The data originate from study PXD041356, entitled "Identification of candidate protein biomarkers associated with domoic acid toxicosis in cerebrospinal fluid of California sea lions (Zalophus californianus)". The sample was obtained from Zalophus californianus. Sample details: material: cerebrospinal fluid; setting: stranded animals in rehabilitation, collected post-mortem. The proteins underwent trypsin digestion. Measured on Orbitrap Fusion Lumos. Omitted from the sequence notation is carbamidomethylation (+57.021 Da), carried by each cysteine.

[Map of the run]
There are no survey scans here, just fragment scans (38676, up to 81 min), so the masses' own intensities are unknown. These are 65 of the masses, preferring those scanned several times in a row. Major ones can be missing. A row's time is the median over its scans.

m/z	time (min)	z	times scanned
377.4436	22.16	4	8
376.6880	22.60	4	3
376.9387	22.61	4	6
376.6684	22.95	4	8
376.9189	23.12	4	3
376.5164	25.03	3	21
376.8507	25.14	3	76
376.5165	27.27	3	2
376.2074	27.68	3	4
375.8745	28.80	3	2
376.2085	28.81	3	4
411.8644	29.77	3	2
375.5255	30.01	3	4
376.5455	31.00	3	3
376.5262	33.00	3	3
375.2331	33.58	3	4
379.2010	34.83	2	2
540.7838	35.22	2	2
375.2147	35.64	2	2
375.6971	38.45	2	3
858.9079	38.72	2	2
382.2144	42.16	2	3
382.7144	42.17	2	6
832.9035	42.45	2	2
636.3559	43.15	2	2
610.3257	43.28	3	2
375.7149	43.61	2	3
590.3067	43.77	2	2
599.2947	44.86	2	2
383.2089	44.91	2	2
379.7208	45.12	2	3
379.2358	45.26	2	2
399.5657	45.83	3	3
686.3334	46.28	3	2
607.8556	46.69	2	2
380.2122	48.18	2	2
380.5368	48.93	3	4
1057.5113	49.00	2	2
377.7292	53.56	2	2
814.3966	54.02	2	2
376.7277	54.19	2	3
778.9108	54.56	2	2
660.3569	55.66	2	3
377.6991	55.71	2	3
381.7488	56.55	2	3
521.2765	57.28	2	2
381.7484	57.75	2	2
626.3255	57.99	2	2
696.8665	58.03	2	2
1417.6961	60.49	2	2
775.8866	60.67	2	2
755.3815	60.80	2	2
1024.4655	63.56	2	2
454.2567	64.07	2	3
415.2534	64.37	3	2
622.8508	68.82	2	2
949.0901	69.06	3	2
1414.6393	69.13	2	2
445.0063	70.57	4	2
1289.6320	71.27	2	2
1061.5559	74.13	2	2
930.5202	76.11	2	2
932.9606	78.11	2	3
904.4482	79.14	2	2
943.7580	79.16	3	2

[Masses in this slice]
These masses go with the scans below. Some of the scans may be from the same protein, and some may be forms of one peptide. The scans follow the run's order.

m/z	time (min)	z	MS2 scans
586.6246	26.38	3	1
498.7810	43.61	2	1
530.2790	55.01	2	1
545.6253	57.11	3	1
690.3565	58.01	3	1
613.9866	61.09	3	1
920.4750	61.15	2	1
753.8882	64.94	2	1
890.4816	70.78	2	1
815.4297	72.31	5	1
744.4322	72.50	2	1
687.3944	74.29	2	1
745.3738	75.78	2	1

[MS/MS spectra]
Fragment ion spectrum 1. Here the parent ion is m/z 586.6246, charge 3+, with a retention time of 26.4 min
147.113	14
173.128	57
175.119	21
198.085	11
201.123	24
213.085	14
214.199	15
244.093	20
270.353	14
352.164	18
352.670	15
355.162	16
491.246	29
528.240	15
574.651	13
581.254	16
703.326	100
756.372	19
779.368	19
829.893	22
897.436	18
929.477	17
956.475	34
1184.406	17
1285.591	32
Rank 1: VTSGKPEQEVPDTGEGK (confidence 0.90)
From: Nuclear autoantigenic sperm protein (LOC113928745, A0A6J2DXJ2)
Annotation: 147.113: y1, 173.128: a2, 201.123: b2, 213.085: internal PD, 244.093: internal GEG, 352.164: y7^2, 355.162: internal PEQ, 491.246: y5, 703.326: y7, 779.368: y15^2, 829.893: y16^2, 956.475: b9, 1285.591: y12

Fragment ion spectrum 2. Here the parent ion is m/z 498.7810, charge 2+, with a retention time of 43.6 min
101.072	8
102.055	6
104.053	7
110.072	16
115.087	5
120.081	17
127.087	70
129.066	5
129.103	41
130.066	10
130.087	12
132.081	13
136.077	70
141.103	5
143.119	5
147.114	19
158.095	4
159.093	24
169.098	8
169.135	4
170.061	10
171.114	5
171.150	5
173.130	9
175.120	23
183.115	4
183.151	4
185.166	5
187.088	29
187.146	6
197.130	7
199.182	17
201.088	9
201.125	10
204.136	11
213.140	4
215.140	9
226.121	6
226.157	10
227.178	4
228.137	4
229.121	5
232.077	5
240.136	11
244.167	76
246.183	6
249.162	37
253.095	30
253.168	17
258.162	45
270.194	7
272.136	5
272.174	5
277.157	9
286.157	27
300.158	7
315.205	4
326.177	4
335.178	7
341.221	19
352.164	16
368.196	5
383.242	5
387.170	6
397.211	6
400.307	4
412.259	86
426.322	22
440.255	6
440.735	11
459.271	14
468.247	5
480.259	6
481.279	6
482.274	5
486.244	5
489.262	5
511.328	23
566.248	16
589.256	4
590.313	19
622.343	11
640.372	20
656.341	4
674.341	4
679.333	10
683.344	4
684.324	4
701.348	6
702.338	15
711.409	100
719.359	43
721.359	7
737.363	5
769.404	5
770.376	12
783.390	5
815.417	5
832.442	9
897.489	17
Rank 1: VWAEVPAPK (confidence 0.99)
From: Alpha-aminoadipic semialdehyde dehydrogenase (ALDH7A1, A0A6J2DXX1)
Annotation: 102.055: imm E, 129.103: y1-H2O, 130.087: y1-NH3, 147.114: y1, 159.093: imm W, 226.157: y2-H2O, 244.167: y2, 258.162: a2, 286.157: b2, 300.158: internal AEV, 315.205: y3, 387.170: internal WAE, 397.211: internal AEVP, 412.259: y4, 440.735: y8-NH3^2, 511.328: y5, 640.372: y6, 711.409: y7, 832.442: b8-H2O, 897.489: y8

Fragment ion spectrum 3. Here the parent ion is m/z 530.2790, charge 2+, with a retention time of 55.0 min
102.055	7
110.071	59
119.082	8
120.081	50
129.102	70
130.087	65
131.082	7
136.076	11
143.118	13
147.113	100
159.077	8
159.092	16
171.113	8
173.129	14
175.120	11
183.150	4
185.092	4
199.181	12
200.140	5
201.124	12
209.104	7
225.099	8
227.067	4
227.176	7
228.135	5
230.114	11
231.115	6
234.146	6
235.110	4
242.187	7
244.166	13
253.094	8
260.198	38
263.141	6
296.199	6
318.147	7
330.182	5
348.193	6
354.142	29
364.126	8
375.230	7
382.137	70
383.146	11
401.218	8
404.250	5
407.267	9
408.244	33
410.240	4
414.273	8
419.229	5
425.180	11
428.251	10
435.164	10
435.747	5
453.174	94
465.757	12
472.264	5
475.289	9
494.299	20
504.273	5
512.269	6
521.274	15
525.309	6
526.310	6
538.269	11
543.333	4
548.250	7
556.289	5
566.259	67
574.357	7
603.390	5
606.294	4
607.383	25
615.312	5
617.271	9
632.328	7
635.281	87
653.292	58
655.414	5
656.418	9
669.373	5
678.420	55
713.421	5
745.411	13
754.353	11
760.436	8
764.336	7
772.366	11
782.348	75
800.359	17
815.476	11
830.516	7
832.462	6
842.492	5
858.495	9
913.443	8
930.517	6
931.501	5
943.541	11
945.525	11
Rank 1: (+42.01)-SDHALSFLK (confidence 0.99)
From: ADP/ATP translocase (SLC25A4, A0A6J2DKT4)
Annotation: 102.055: a1, 110.071: imm H, 120.081: imm F, 129.102: y1-H2O, 130.087: y1-NH3, 147.113: y1, 173.129: internal LS-CO, 201.124: internal LS, 209.104: internal HA, 225.099: internal DH-CO, 227.067: b2-H2O, 235.110: internal SF, 242.187: y2-H2O, 253.094: internal DH, 260.198: y2, 318.147: b6-H2O^2, 330.182: internal LSF-H2O, 348.193: internal LSF, 354.142: a3, 364.126: b3-H2O, 382.137: b3, 407.267: y3, 408.244: y7^2, 419.229: internal ALSF, 425.180: a4, 435.164: b4-H2O, 453.174: b4, 465.757: y8^2, 494.299: y4, 521.274: prec-H2O^2, 548.250: b5-H2O, 566.259: b5, 607.383: y5, 635.281: b6-H2O, 653.292: b6, 678.420: y6, 772.366: a7, 782.348: b7-H2O, 800.359: b7, 815.476: y7, 913.443: b8

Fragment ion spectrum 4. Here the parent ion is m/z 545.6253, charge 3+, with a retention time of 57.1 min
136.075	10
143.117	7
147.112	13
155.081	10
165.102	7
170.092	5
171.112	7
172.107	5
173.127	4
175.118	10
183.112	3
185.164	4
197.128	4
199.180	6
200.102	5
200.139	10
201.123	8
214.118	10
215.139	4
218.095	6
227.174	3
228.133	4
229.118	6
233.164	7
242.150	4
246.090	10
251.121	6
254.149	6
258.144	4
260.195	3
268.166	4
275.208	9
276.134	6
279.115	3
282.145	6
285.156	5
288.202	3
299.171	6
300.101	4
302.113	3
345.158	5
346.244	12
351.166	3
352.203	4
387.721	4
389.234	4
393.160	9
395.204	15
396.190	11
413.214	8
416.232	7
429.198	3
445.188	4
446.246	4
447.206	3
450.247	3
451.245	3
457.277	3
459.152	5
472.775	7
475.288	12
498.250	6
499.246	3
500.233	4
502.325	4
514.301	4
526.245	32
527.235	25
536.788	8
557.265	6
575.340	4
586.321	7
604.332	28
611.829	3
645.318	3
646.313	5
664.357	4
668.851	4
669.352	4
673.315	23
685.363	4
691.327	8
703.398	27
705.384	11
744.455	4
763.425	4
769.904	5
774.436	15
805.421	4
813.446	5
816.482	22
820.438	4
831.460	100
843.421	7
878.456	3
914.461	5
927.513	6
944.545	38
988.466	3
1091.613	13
Rank 1: QAVNMFLGAVEEAKK (confidence 0.99)
From: Alpha-aminoadipic semialdehyde dehydrogenase (ALDH7A1, A0A6J2DXX1)
Annotation: 143.117: internal AV-CO, 147.112: y1, 171.112: internal AV, 172.107: a2, 200.102: b2, 200.139: internal AK, 201.123: internal VE-CO, 214.118: internal VN, 218.095: internal NM-CO, 228.133: internal GAV, 229.118: internal VE, 242.150: internal LGA, 246.090: internal NM, 251.121: internal MF-CO, 275.208: y2, 279.115: internal MF, 282.145: b3-NH3, 285.156: internal AVN, 299.171: b3, 345.158: internal VNM, 346.244: y3, 352.203: y6^2, 387.721: y7^2, 393.160: internal NMF, 395.204: b4-H2O, 396.190: b4-NH3, 413.214: b4, 416.232: y8^2, 429.198: internal AVEE, 457.277: y4-H2O, 472.775: y9^2, 475.288: y4, 526.245: b5-H2O, 586.321: y5-H2O, 604.332: y5, 611.829: y11^2, 668.851: y12^2, 669.352: y12^2 13C, 673.315: b6-H2O, 691.327: b6, 703.398: y6, 774.436: y7, 813.446: y8-H2O, 831.460: y8, 843.421: b8-H2O, 914.461: b9-H2O, 927.513: y9-NH3, 944.545: y9, 1091.613: y10

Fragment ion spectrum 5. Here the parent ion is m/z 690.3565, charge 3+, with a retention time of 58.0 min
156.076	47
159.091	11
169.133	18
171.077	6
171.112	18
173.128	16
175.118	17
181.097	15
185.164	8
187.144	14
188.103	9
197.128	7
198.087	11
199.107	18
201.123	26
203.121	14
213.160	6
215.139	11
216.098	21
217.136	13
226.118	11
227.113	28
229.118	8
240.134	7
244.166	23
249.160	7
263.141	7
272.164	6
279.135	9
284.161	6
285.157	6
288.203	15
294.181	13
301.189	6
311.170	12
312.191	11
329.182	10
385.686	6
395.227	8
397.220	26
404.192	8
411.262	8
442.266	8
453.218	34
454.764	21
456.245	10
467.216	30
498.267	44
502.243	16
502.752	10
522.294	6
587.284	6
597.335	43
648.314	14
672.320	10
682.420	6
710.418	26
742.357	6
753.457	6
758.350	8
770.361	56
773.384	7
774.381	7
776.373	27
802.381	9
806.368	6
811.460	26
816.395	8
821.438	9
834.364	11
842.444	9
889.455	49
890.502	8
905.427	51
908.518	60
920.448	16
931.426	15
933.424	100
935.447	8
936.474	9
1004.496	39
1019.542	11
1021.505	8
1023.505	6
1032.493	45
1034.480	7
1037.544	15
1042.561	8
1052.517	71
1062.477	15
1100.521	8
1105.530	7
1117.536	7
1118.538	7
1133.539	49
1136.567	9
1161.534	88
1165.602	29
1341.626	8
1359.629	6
Rank 1: VMDRPGNYVEPTIVTGLAH (confidence 0.99)
From: Alpha-aminoadipic semialdehyde dehydrogenase (ALDH7A1, A0A6J2DXX1)
Annotation: 156.076: y1, 171.112: internal GL, 173.128: internal VT-CO, 181.097: internal PT-H2O, 185.164: internal IV-CO, 187.144: internal TI-CO, 197.128: internal TI-H2O, 199.107: internal PT, 201.123: internal VT, 203.121: a2, 213.160: internal IV, 215.139: internal TI, 227.113: y2, 229.118: internal VE, 263.141: internal YV, 294.181: internal PTI-H2O, 312.191: internal PTI, 385.686: b7^2, 397.220: y4, 411.262: internal PTIV, 454.764: y9^2, 467.216: b8^2, 498.267: y5, 502.243: b4, 597.335: y6, 710.418: y7, 770.361: b7, 811.460: y8, 890.502: y9-H2O, 905.427: a8, 908.518: y9, 933.424: b8, 1004.496: a9, 1019.542: y10-H2O, 1032.493: b9, 1133.539: a10, 1161.534: b10, 1341.626: b12-H2O, 1359.629: b12

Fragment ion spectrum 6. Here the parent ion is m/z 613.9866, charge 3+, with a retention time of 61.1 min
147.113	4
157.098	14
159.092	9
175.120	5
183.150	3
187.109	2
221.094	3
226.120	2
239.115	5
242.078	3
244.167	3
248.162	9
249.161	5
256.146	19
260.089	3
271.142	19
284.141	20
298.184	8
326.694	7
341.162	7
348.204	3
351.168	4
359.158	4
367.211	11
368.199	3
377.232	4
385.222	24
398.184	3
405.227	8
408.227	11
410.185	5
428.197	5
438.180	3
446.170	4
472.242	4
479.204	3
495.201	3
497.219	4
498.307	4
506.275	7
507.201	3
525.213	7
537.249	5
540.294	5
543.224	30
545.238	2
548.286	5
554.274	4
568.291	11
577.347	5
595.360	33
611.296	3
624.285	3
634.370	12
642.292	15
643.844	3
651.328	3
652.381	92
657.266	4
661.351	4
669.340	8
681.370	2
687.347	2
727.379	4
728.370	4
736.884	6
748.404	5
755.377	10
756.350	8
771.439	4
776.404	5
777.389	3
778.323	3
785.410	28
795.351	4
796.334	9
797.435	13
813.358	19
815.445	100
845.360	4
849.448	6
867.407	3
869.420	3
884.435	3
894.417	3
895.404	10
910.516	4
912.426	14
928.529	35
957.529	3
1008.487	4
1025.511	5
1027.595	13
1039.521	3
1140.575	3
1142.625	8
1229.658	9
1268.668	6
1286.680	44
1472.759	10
Rank 1: VGNPWGSDVLYGPLHTK (confidence 0.99)
From: Alpha-aminoadipic semialdehyde dehydrogenase (ALDH7A1, A0A6J2DXX1)
Annotation: 147.113: y1, 157.098: b2, 159.092: imm W, 221.094: internal YG, 239.115: internal HT, 242.078: internal GSD-H2O, 248.162: y2, 256.146: internal PW-CO, 260.089: internal GSD, 271.142: b3, 284.141: internal PW, 298.184: y5^2, 326.694: y6^2, 341.162: internal PWG, 348.204: internal PLH, 351.168: b4-NH3, 359.158: internal GSDV, 367.211: y3-H2O, 368.199: b4, 385.222: y3, 398.184: internal NPW, 405.227: internal GPLH, 408.227: y7^2, 428.197: internal PWGS, 446.170: internal WGSD, 498.307: y4, 537.249: b5-NH3, 543.224: internal PWGSD, 554.274: b5, 577.347: y5-H2O, 595.360: y5, 611.296: b6, 634.370: y6-H2O, 642.292: internal PWGSDV, 643.844: y12^2, 652.381: y6, 728.370: y13-NH3^2, 736.884: y13^2, 776.404: y14-H2O^2, 785.410: y14^2, 795.351: b8-H2O, 796.334: b8-NH3, 797.435: y7-H2O, 813.358: b8, 815.445: y7, 884.435: a9, 894.417: b9-H2O, 895.404: b9-NH3, 910.516: y8-H2O, 912.426: b9, 928.529: y8, 1008.487: b10-NH3, 1025.511: b10, 1027.595: y9, 1142.625: y10, 1229.658: y11, 1268.668: y12-H2O, 1286.680: y12, 1472.759: y13

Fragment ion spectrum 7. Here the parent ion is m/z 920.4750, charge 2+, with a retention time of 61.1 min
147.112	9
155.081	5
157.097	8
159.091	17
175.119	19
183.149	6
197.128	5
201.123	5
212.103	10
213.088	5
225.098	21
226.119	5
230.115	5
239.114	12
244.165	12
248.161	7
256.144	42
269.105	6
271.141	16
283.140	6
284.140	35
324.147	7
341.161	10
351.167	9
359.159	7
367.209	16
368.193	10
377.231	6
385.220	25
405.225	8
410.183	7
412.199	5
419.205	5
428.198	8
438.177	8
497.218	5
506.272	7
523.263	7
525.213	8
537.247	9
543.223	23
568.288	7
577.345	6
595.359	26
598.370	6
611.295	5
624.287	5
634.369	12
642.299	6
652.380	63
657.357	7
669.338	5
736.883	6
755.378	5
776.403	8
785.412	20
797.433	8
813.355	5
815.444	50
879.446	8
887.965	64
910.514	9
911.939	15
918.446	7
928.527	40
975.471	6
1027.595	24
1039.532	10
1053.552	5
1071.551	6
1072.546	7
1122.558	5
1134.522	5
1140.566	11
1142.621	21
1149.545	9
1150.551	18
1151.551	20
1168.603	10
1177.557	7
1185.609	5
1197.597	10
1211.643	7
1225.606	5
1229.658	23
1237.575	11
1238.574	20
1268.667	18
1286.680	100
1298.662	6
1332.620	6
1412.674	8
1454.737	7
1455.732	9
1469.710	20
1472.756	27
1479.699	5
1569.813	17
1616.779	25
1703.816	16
Same neutral mass as scan 6, in a different charge state and at about the same time. Recurring here: scan 6's y8, y9, y10, y11, y12, y13, y13^2 and y14^2.
Rank 1: VGNPWGSDVLYGPLHTK (confidence 0.99)
From: Alpha-aminoadipic semialdehyde dehydrogenase (ALDH7A1, A0A6J2DXX1)
Annotation: 147.112: y1, 155.081: internal GP, 157.097: b2, 159.091: imm W, 212.103: internal NP, 239.114: internal HT, 248.161: y2, 256.144: internal PW-CO, 271.141: b3, 284.140: internal PW, 341.161: internal PWG, 351.167: b4-NH3, 359.159: internal GSDV, 367.209: y3-H2O, 368.193: b4, 385.220: y3, 405.225: internal GPLH, 537.247: b5-NH3, 543.223: internal PWGSD, 577.345: y5-H2O, 595.359: y5, 611.295: b6, 634.369: y6-H2O, 652.380: y6, 736.883: y13^2, 776.403: y14-H2O^2, 785.412: y14^2, 797.433: y7-H2O, 813.355: b8, 815.444: y7, 910.514: y8-H2O, 928.527: y8, 1027.595: y9, 1142.621: y10, 1211.643: y11-H2O, 1229.658: y11, 1268.667: y12-H2O, 1286.680: y12, 1454.737: y13-H2O, 1455.732: b14, 1472.756: y13, 1569.813: y14

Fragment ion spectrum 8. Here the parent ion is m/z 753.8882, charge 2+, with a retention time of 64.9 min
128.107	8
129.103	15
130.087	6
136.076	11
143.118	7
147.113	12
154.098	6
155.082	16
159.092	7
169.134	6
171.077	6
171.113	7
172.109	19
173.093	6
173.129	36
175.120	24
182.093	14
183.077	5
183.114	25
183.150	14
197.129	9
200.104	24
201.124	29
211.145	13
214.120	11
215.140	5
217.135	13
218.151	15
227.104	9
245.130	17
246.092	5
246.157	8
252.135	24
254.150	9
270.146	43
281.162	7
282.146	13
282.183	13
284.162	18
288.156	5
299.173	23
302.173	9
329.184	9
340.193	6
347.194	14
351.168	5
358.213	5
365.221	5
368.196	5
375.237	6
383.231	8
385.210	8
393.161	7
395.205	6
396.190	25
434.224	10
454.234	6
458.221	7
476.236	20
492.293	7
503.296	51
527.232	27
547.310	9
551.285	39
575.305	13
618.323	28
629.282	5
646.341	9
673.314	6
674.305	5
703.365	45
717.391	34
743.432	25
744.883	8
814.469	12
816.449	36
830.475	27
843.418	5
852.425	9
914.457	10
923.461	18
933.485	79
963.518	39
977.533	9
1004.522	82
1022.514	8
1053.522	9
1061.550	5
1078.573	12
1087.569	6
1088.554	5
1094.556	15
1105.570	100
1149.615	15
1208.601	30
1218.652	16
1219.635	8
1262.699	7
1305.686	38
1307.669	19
Relative to scan 4, the neutral mass is about 128.09 Da lighter. Recurring here: that scan's b2, b3 and y1. Shifted by that mass: that scan's y3 to 218.151 (y2 here), y4 to 347.194 (y3 here), y5 to 476.236 (y4 here), y6 to 575.305 (y5 here), y7 to 646.341 (y6 here).
Rank 1: QAVNMFLGAVEEAK (confidence 0.99)
From: Alpha-aminoadipic semialdehyde dehydrogenase (ALDH7A1, A0A6J2DXX1)
Annotation: 129.103: y1-H2O, 130.087: y1-NH3, 147.113: y1, 172.109: a2, 182.093: b2-H2O, 183.077: b2-NH3, 200.104: b2, 201.124: y2-NH3, 218.151: y2, 281.162: b3-H2O, 282.146: b3-NH3, 299.173: b3, 329.184: y3-H2O, 347.194: y3, 393.161: internal NMF, 395.205: b4-H2O, 396.190: b4-NH3, 476.236: y4, 527.232: b5-NH3, 575.305: y5, 646.341: y6, 673.314: b6-H2O, 674.305: b6-NH3, 703.365: y7, 744.883: prec-H2O^2, 816.449: y8, 843.418: b8-H2O, 914.457: b9-H2O, 963.518: y9, 1094.556: y10, 1208.601: y11, 1307.669: y12

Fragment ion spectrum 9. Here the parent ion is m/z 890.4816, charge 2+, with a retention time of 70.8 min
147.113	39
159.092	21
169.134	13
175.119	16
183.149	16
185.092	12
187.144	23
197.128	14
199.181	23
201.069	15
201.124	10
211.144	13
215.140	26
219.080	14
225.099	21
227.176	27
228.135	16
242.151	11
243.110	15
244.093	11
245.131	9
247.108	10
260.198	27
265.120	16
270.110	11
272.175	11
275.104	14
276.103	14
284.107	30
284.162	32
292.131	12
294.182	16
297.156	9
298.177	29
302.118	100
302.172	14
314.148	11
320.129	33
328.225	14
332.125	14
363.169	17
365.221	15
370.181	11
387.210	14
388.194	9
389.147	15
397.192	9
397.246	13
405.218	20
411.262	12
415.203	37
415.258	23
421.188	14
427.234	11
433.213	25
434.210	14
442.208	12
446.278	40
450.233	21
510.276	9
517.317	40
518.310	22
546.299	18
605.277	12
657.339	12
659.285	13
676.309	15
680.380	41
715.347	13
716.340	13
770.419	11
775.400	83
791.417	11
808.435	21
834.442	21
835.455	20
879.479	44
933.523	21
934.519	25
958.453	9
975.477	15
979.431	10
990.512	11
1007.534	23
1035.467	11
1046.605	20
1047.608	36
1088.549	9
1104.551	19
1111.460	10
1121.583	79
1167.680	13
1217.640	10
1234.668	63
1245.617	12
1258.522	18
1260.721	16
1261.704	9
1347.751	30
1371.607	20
Rank 1: MSTLLINQAQYAWLK (confidence 0.99)
From: Alpha-aminoadipic semialdehyde dehydrogenase (ALDH7A1, A0A6J2DXX1)
Annotation: 147.113: y1, 159.092: imm W, 201.069: b2-H2O, 219.080: b2, 260.198: y2, 284.162: internal STL-H2O, 292.131: a3, 302.118: b3-H2O, 302.172: internal STL, 314.148: internal NQA, 320.129: b3, 328.225: internal TLL, 363.169: internal AQY, 405.218: a4, 415.203: b4-H2O, 415.258: internal STLL, 421.188: internal YAW, 427.234: internal INQA, 433.213: b4, 442.208: internal NQAQ, 446.278: y3, 517.317: y4, 546.299: b5, 680.380: y5, 791.417: y6-NH3, 808.435: y6, 879.479: y7, 990.512: y8-NH3, 1007.534: y8, 1104.551: y9-NH3, 1121.583: y9, 1217.640: y10-NH3, 1234.668: y10, 1347.751: y11

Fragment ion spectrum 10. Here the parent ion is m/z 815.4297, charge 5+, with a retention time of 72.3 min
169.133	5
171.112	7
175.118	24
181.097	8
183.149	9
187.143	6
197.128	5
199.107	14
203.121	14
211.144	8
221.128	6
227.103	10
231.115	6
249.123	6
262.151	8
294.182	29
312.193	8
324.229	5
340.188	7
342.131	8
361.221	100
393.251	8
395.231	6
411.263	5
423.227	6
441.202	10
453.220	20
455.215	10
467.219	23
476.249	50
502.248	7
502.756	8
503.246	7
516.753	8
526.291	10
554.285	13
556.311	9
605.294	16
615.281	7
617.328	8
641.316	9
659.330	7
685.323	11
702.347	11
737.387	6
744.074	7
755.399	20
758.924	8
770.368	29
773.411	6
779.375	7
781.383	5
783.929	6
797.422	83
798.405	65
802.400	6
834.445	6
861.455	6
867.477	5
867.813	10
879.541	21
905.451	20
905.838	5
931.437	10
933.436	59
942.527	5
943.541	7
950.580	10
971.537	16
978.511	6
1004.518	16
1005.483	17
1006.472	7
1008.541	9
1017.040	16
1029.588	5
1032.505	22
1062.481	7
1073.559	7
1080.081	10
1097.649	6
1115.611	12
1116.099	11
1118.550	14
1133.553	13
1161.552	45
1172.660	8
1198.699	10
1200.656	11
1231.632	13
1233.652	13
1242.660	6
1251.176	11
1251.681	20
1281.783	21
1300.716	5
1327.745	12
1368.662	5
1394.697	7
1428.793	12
Rank 1: VMDRPGNYVEPTIVTGLAHNASIAHTETFAPILYVFK as its M+1 isotope (confidence 0.99)
From: Alpha-aminoadipic semialdehyde dehydrogenase (ALDH7A1, A0A6J2DXX1)
Annotation: 197.128: y3^2, 203.121: a2, 231.115: b2, 294.182: y2, 312.193: internal PTI, 324.229: internal PIL, 393.251: y3, 411.263: internal PTIV, 467.219: b8^2, 502.248: b4, 516.753: b9^2, 556.311: y4, 744.074: y20^3, 770.368: b7, 834.445: y23^3, 867.477: y24^3, 867.813: y24^3 13C, 879.541: y7, 933.436: b8, 950.580: y8, 1017.040: b19-H2O^2, 1032.505: b9, 1080.081: y19^2, 1097.649: y9, 1115.611: y20^2, 1133.553: a10, 1161.552: b10, 1198.699: y10, 1200.656: y22^2, 1242.660: y23-NH3^2, 1251.176: y23^2, 1251.681: y23^2 13C, 1300.716: y24^2, 1327.745: y11, 1428.793: y12

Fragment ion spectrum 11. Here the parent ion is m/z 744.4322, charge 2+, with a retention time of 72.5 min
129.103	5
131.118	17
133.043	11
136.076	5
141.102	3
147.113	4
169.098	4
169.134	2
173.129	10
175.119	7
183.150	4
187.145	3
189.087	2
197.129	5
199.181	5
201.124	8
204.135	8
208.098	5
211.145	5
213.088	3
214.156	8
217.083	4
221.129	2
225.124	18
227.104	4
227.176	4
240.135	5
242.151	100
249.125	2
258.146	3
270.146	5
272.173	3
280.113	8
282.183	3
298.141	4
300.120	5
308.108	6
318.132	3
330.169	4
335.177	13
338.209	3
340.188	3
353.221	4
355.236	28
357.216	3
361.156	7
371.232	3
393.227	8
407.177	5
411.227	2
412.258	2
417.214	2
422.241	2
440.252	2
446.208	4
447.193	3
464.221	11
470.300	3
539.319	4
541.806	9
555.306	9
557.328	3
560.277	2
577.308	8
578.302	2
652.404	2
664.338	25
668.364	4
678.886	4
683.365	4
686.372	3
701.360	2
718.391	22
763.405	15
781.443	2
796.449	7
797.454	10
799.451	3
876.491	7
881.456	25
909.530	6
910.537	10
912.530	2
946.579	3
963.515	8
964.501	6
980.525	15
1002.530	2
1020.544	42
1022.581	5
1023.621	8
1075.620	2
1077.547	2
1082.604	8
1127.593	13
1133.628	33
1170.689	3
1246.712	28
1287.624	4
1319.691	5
Rank 1: IQILGSLVSLEMGK (confidence 0.99)
From: Alpha-aminoadipic semialdehyde dehydrogenase (ALDH7A1, A0A6J2DXX1)
Annotation: 129.103: y1-H2O, 147.113: y1, 173.129: internal SL-CO, 199.181: internal IL-CO, 201.124: internal SL, 204.135: y2, 214.156: a2, 225.124: b2-NH3, 227.176: internal IL, 240.135: internal LGS-H2O, 242.151: b2, 258.146: internal LGS, 330.169: internal SLE, 335.177: y3, 338.209: b3-NH3, 355.236: b3, 357.216: internal GSLV, 371.232: internal ILGS, 412.258: internal QILG, 446.208: y4-H2O, 447.193: y4-NH3, 464.221: y4, 560.277: y5-NH3, 577.308: y5, 664.338: y6, 678.886: y13-H2O^2, 763.405: y7, 876.491: y8, 963.515: y9, 1002.530: y10-H2O, 1020.544: y10, 1133.628: y11, 1246.712: y12
Probable second peptide in the scan: SETFLLLQPWPR/2 at m/z 743.91, with 175.119: y1, 217.083: b2, 272.173: y2, 318.132: b3, 555.306: y4, 683.365: y5, 796.449: y6, 909.530: y7

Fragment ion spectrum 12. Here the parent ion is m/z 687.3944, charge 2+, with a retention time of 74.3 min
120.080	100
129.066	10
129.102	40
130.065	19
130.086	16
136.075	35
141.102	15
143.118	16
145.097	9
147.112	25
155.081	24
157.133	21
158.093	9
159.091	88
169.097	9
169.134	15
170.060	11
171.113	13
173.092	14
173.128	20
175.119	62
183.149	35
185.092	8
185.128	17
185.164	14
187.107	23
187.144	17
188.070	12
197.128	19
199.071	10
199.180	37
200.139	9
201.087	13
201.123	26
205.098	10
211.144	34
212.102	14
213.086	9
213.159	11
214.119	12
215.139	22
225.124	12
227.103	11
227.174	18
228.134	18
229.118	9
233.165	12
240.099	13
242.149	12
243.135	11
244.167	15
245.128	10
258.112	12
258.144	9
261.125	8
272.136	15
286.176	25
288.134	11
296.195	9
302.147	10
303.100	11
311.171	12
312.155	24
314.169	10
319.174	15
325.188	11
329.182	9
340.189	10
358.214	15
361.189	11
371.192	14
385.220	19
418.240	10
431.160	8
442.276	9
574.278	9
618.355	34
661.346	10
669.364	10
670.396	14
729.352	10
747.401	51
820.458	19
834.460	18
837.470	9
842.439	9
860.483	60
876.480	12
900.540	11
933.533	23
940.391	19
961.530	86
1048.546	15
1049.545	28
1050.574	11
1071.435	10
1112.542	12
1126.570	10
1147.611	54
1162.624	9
Rank 1: LLWTLESLVSGR (confidence 0.99)
From: Aldehyde dehydrogenase family 16 member A1 (ALDH16A1, A0A6J2F2J0)
Annotation: 158.093: y1-NH3, 159.091: imm W, 175.119: y1, 199.180: a2, 227.174: b2, 302.147: y3-NH3, 319.174: y3, 418.240: y4, 618.355: y6, 747.401: y7, 860.483: y8, 961.530: y9, 1147.611: y10

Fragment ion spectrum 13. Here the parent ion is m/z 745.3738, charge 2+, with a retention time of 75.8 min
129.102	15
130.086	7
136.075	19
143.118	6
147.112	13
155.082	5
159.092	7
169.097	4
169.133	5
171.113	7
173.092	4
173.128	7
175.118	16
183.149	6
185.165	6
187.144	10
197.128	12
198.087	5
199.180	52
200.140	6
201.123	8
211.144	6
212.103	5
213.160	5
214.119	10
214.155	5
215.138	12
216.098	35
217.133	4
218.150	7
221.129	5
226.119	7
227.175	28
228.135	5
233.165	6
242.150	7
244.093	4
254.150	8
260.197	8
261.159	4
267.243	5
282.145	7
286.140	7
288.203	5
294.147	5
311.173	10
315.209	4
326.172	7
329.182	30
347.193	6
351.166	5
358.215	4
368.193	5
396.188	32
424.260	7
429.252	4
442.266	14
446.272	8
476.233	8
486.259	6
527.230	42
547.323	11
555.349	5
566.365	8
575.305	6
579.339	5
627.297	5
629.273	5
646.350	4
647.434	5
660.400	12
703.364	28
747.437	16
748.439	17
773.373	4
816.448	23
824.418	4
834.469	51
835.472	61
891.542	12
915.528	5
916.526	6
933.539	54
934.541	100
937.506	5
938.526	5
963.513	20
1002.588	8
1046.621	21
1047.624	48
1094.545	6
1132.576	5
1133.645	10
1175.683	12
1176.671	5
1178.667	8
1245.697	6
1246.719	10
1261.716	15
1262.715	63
Against scan 8, the neutral mass is about 17.03 Da lighter. Shared peaks include scan 8's y2, y3, y4, y5, y7, y8, y9 and y10. Moved by the same mass: that scan's b3 to 282.145.
Rank 1: (-17.03)-QAVNMFLGAVEEAK (confidence 0.99)
From: Alpha-aminoadipic semialdehyde dehydrogenase (ALDH7A1, A0A6J2DXX1)
Annotation: 129.102: y1-H2O, 130.086: y1-NH3, 147.112: y1, 155.082: a2, 200.140: y2-H2O, 201.123: y2-NH3, 218.150: y2, 254.150: a3, 282.145: b3, 329.182: y3-H2O, 347.193: y3, 368.193: a4, 396.188: b4, 476.233: y4, 527.230: b5, 575.305: y5, 703.364: y7, 816.448: y8, 963.513: y9, 1094.545: y10
Probable second peptide in the scan: LISQIVSSITASLR/2 at m/z 744.44, with 175.118: y1, 227.175: b2, 288.203: y2, 442.266: b4, 446.272: y4, 547.323: y5, 555.349: b5, 660.400: y6, 747.437: y7, 834.469: y8, 933.539: y9, 1046.621: y10, 1261.716: y12

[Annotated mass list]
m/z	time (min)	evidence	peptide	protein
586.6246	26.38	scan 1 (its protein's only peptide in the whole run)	VTSGKPEQEVPDTGEGK	Nuclear autoantigenic sperm protein (A0A6J2DXJ2) (rests on one peptide)
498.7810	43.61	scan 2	VWAEVPAPK	ALDH7A1
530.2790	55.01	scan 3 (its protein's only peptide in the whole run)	(+42.01)-SDHALSFLK	SLC25A4 (rests on one peptide)
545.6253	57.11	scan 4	QAVNMFLGAVEEAKK	ALDH7A1
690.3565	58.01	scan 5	VMDRPGNYVEPTIVTGLAH	ALDH7A1
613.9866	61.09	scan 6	VGNPWGSDVLYGPLHTK	ALDH7A1
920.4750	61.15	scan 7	VGNPWGSDVLYGPLHTK	ALDH7A1
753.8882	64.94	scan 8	QAVNMFLGAVEEAK	ALDH7A1
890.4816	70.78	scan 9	MSTLLINQAQYAWLK	ALDH7A1
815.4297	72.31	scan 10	VMDRPGNYVEPTIVTGLAHNASIAHTETFAPILYVFK as its M+1 isotope	ALDH7A1
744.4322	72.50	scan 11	IQILGSLVSLEMGK	ALDH7A1
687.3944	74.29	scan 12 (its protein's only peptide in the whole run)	LLWTLESLVSGR	ALDH16A1 (rests on one peptide)
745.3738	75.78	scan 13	(-17.03)-QAVNMFLGAVEEAK	ALDH7A1

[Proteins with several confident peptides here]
- Scans 2, 4, 5, 6, 7, 8, 9, 10, 11 and 13: 8 peptides of Alpha-aminoadipic semialdehyde dehydrogenase (ALDH7A1, A0A6J2DXX1). These scans cover residues 29-43, 101-109, 125-138, 359-390 and 401-437 of its 539 residues.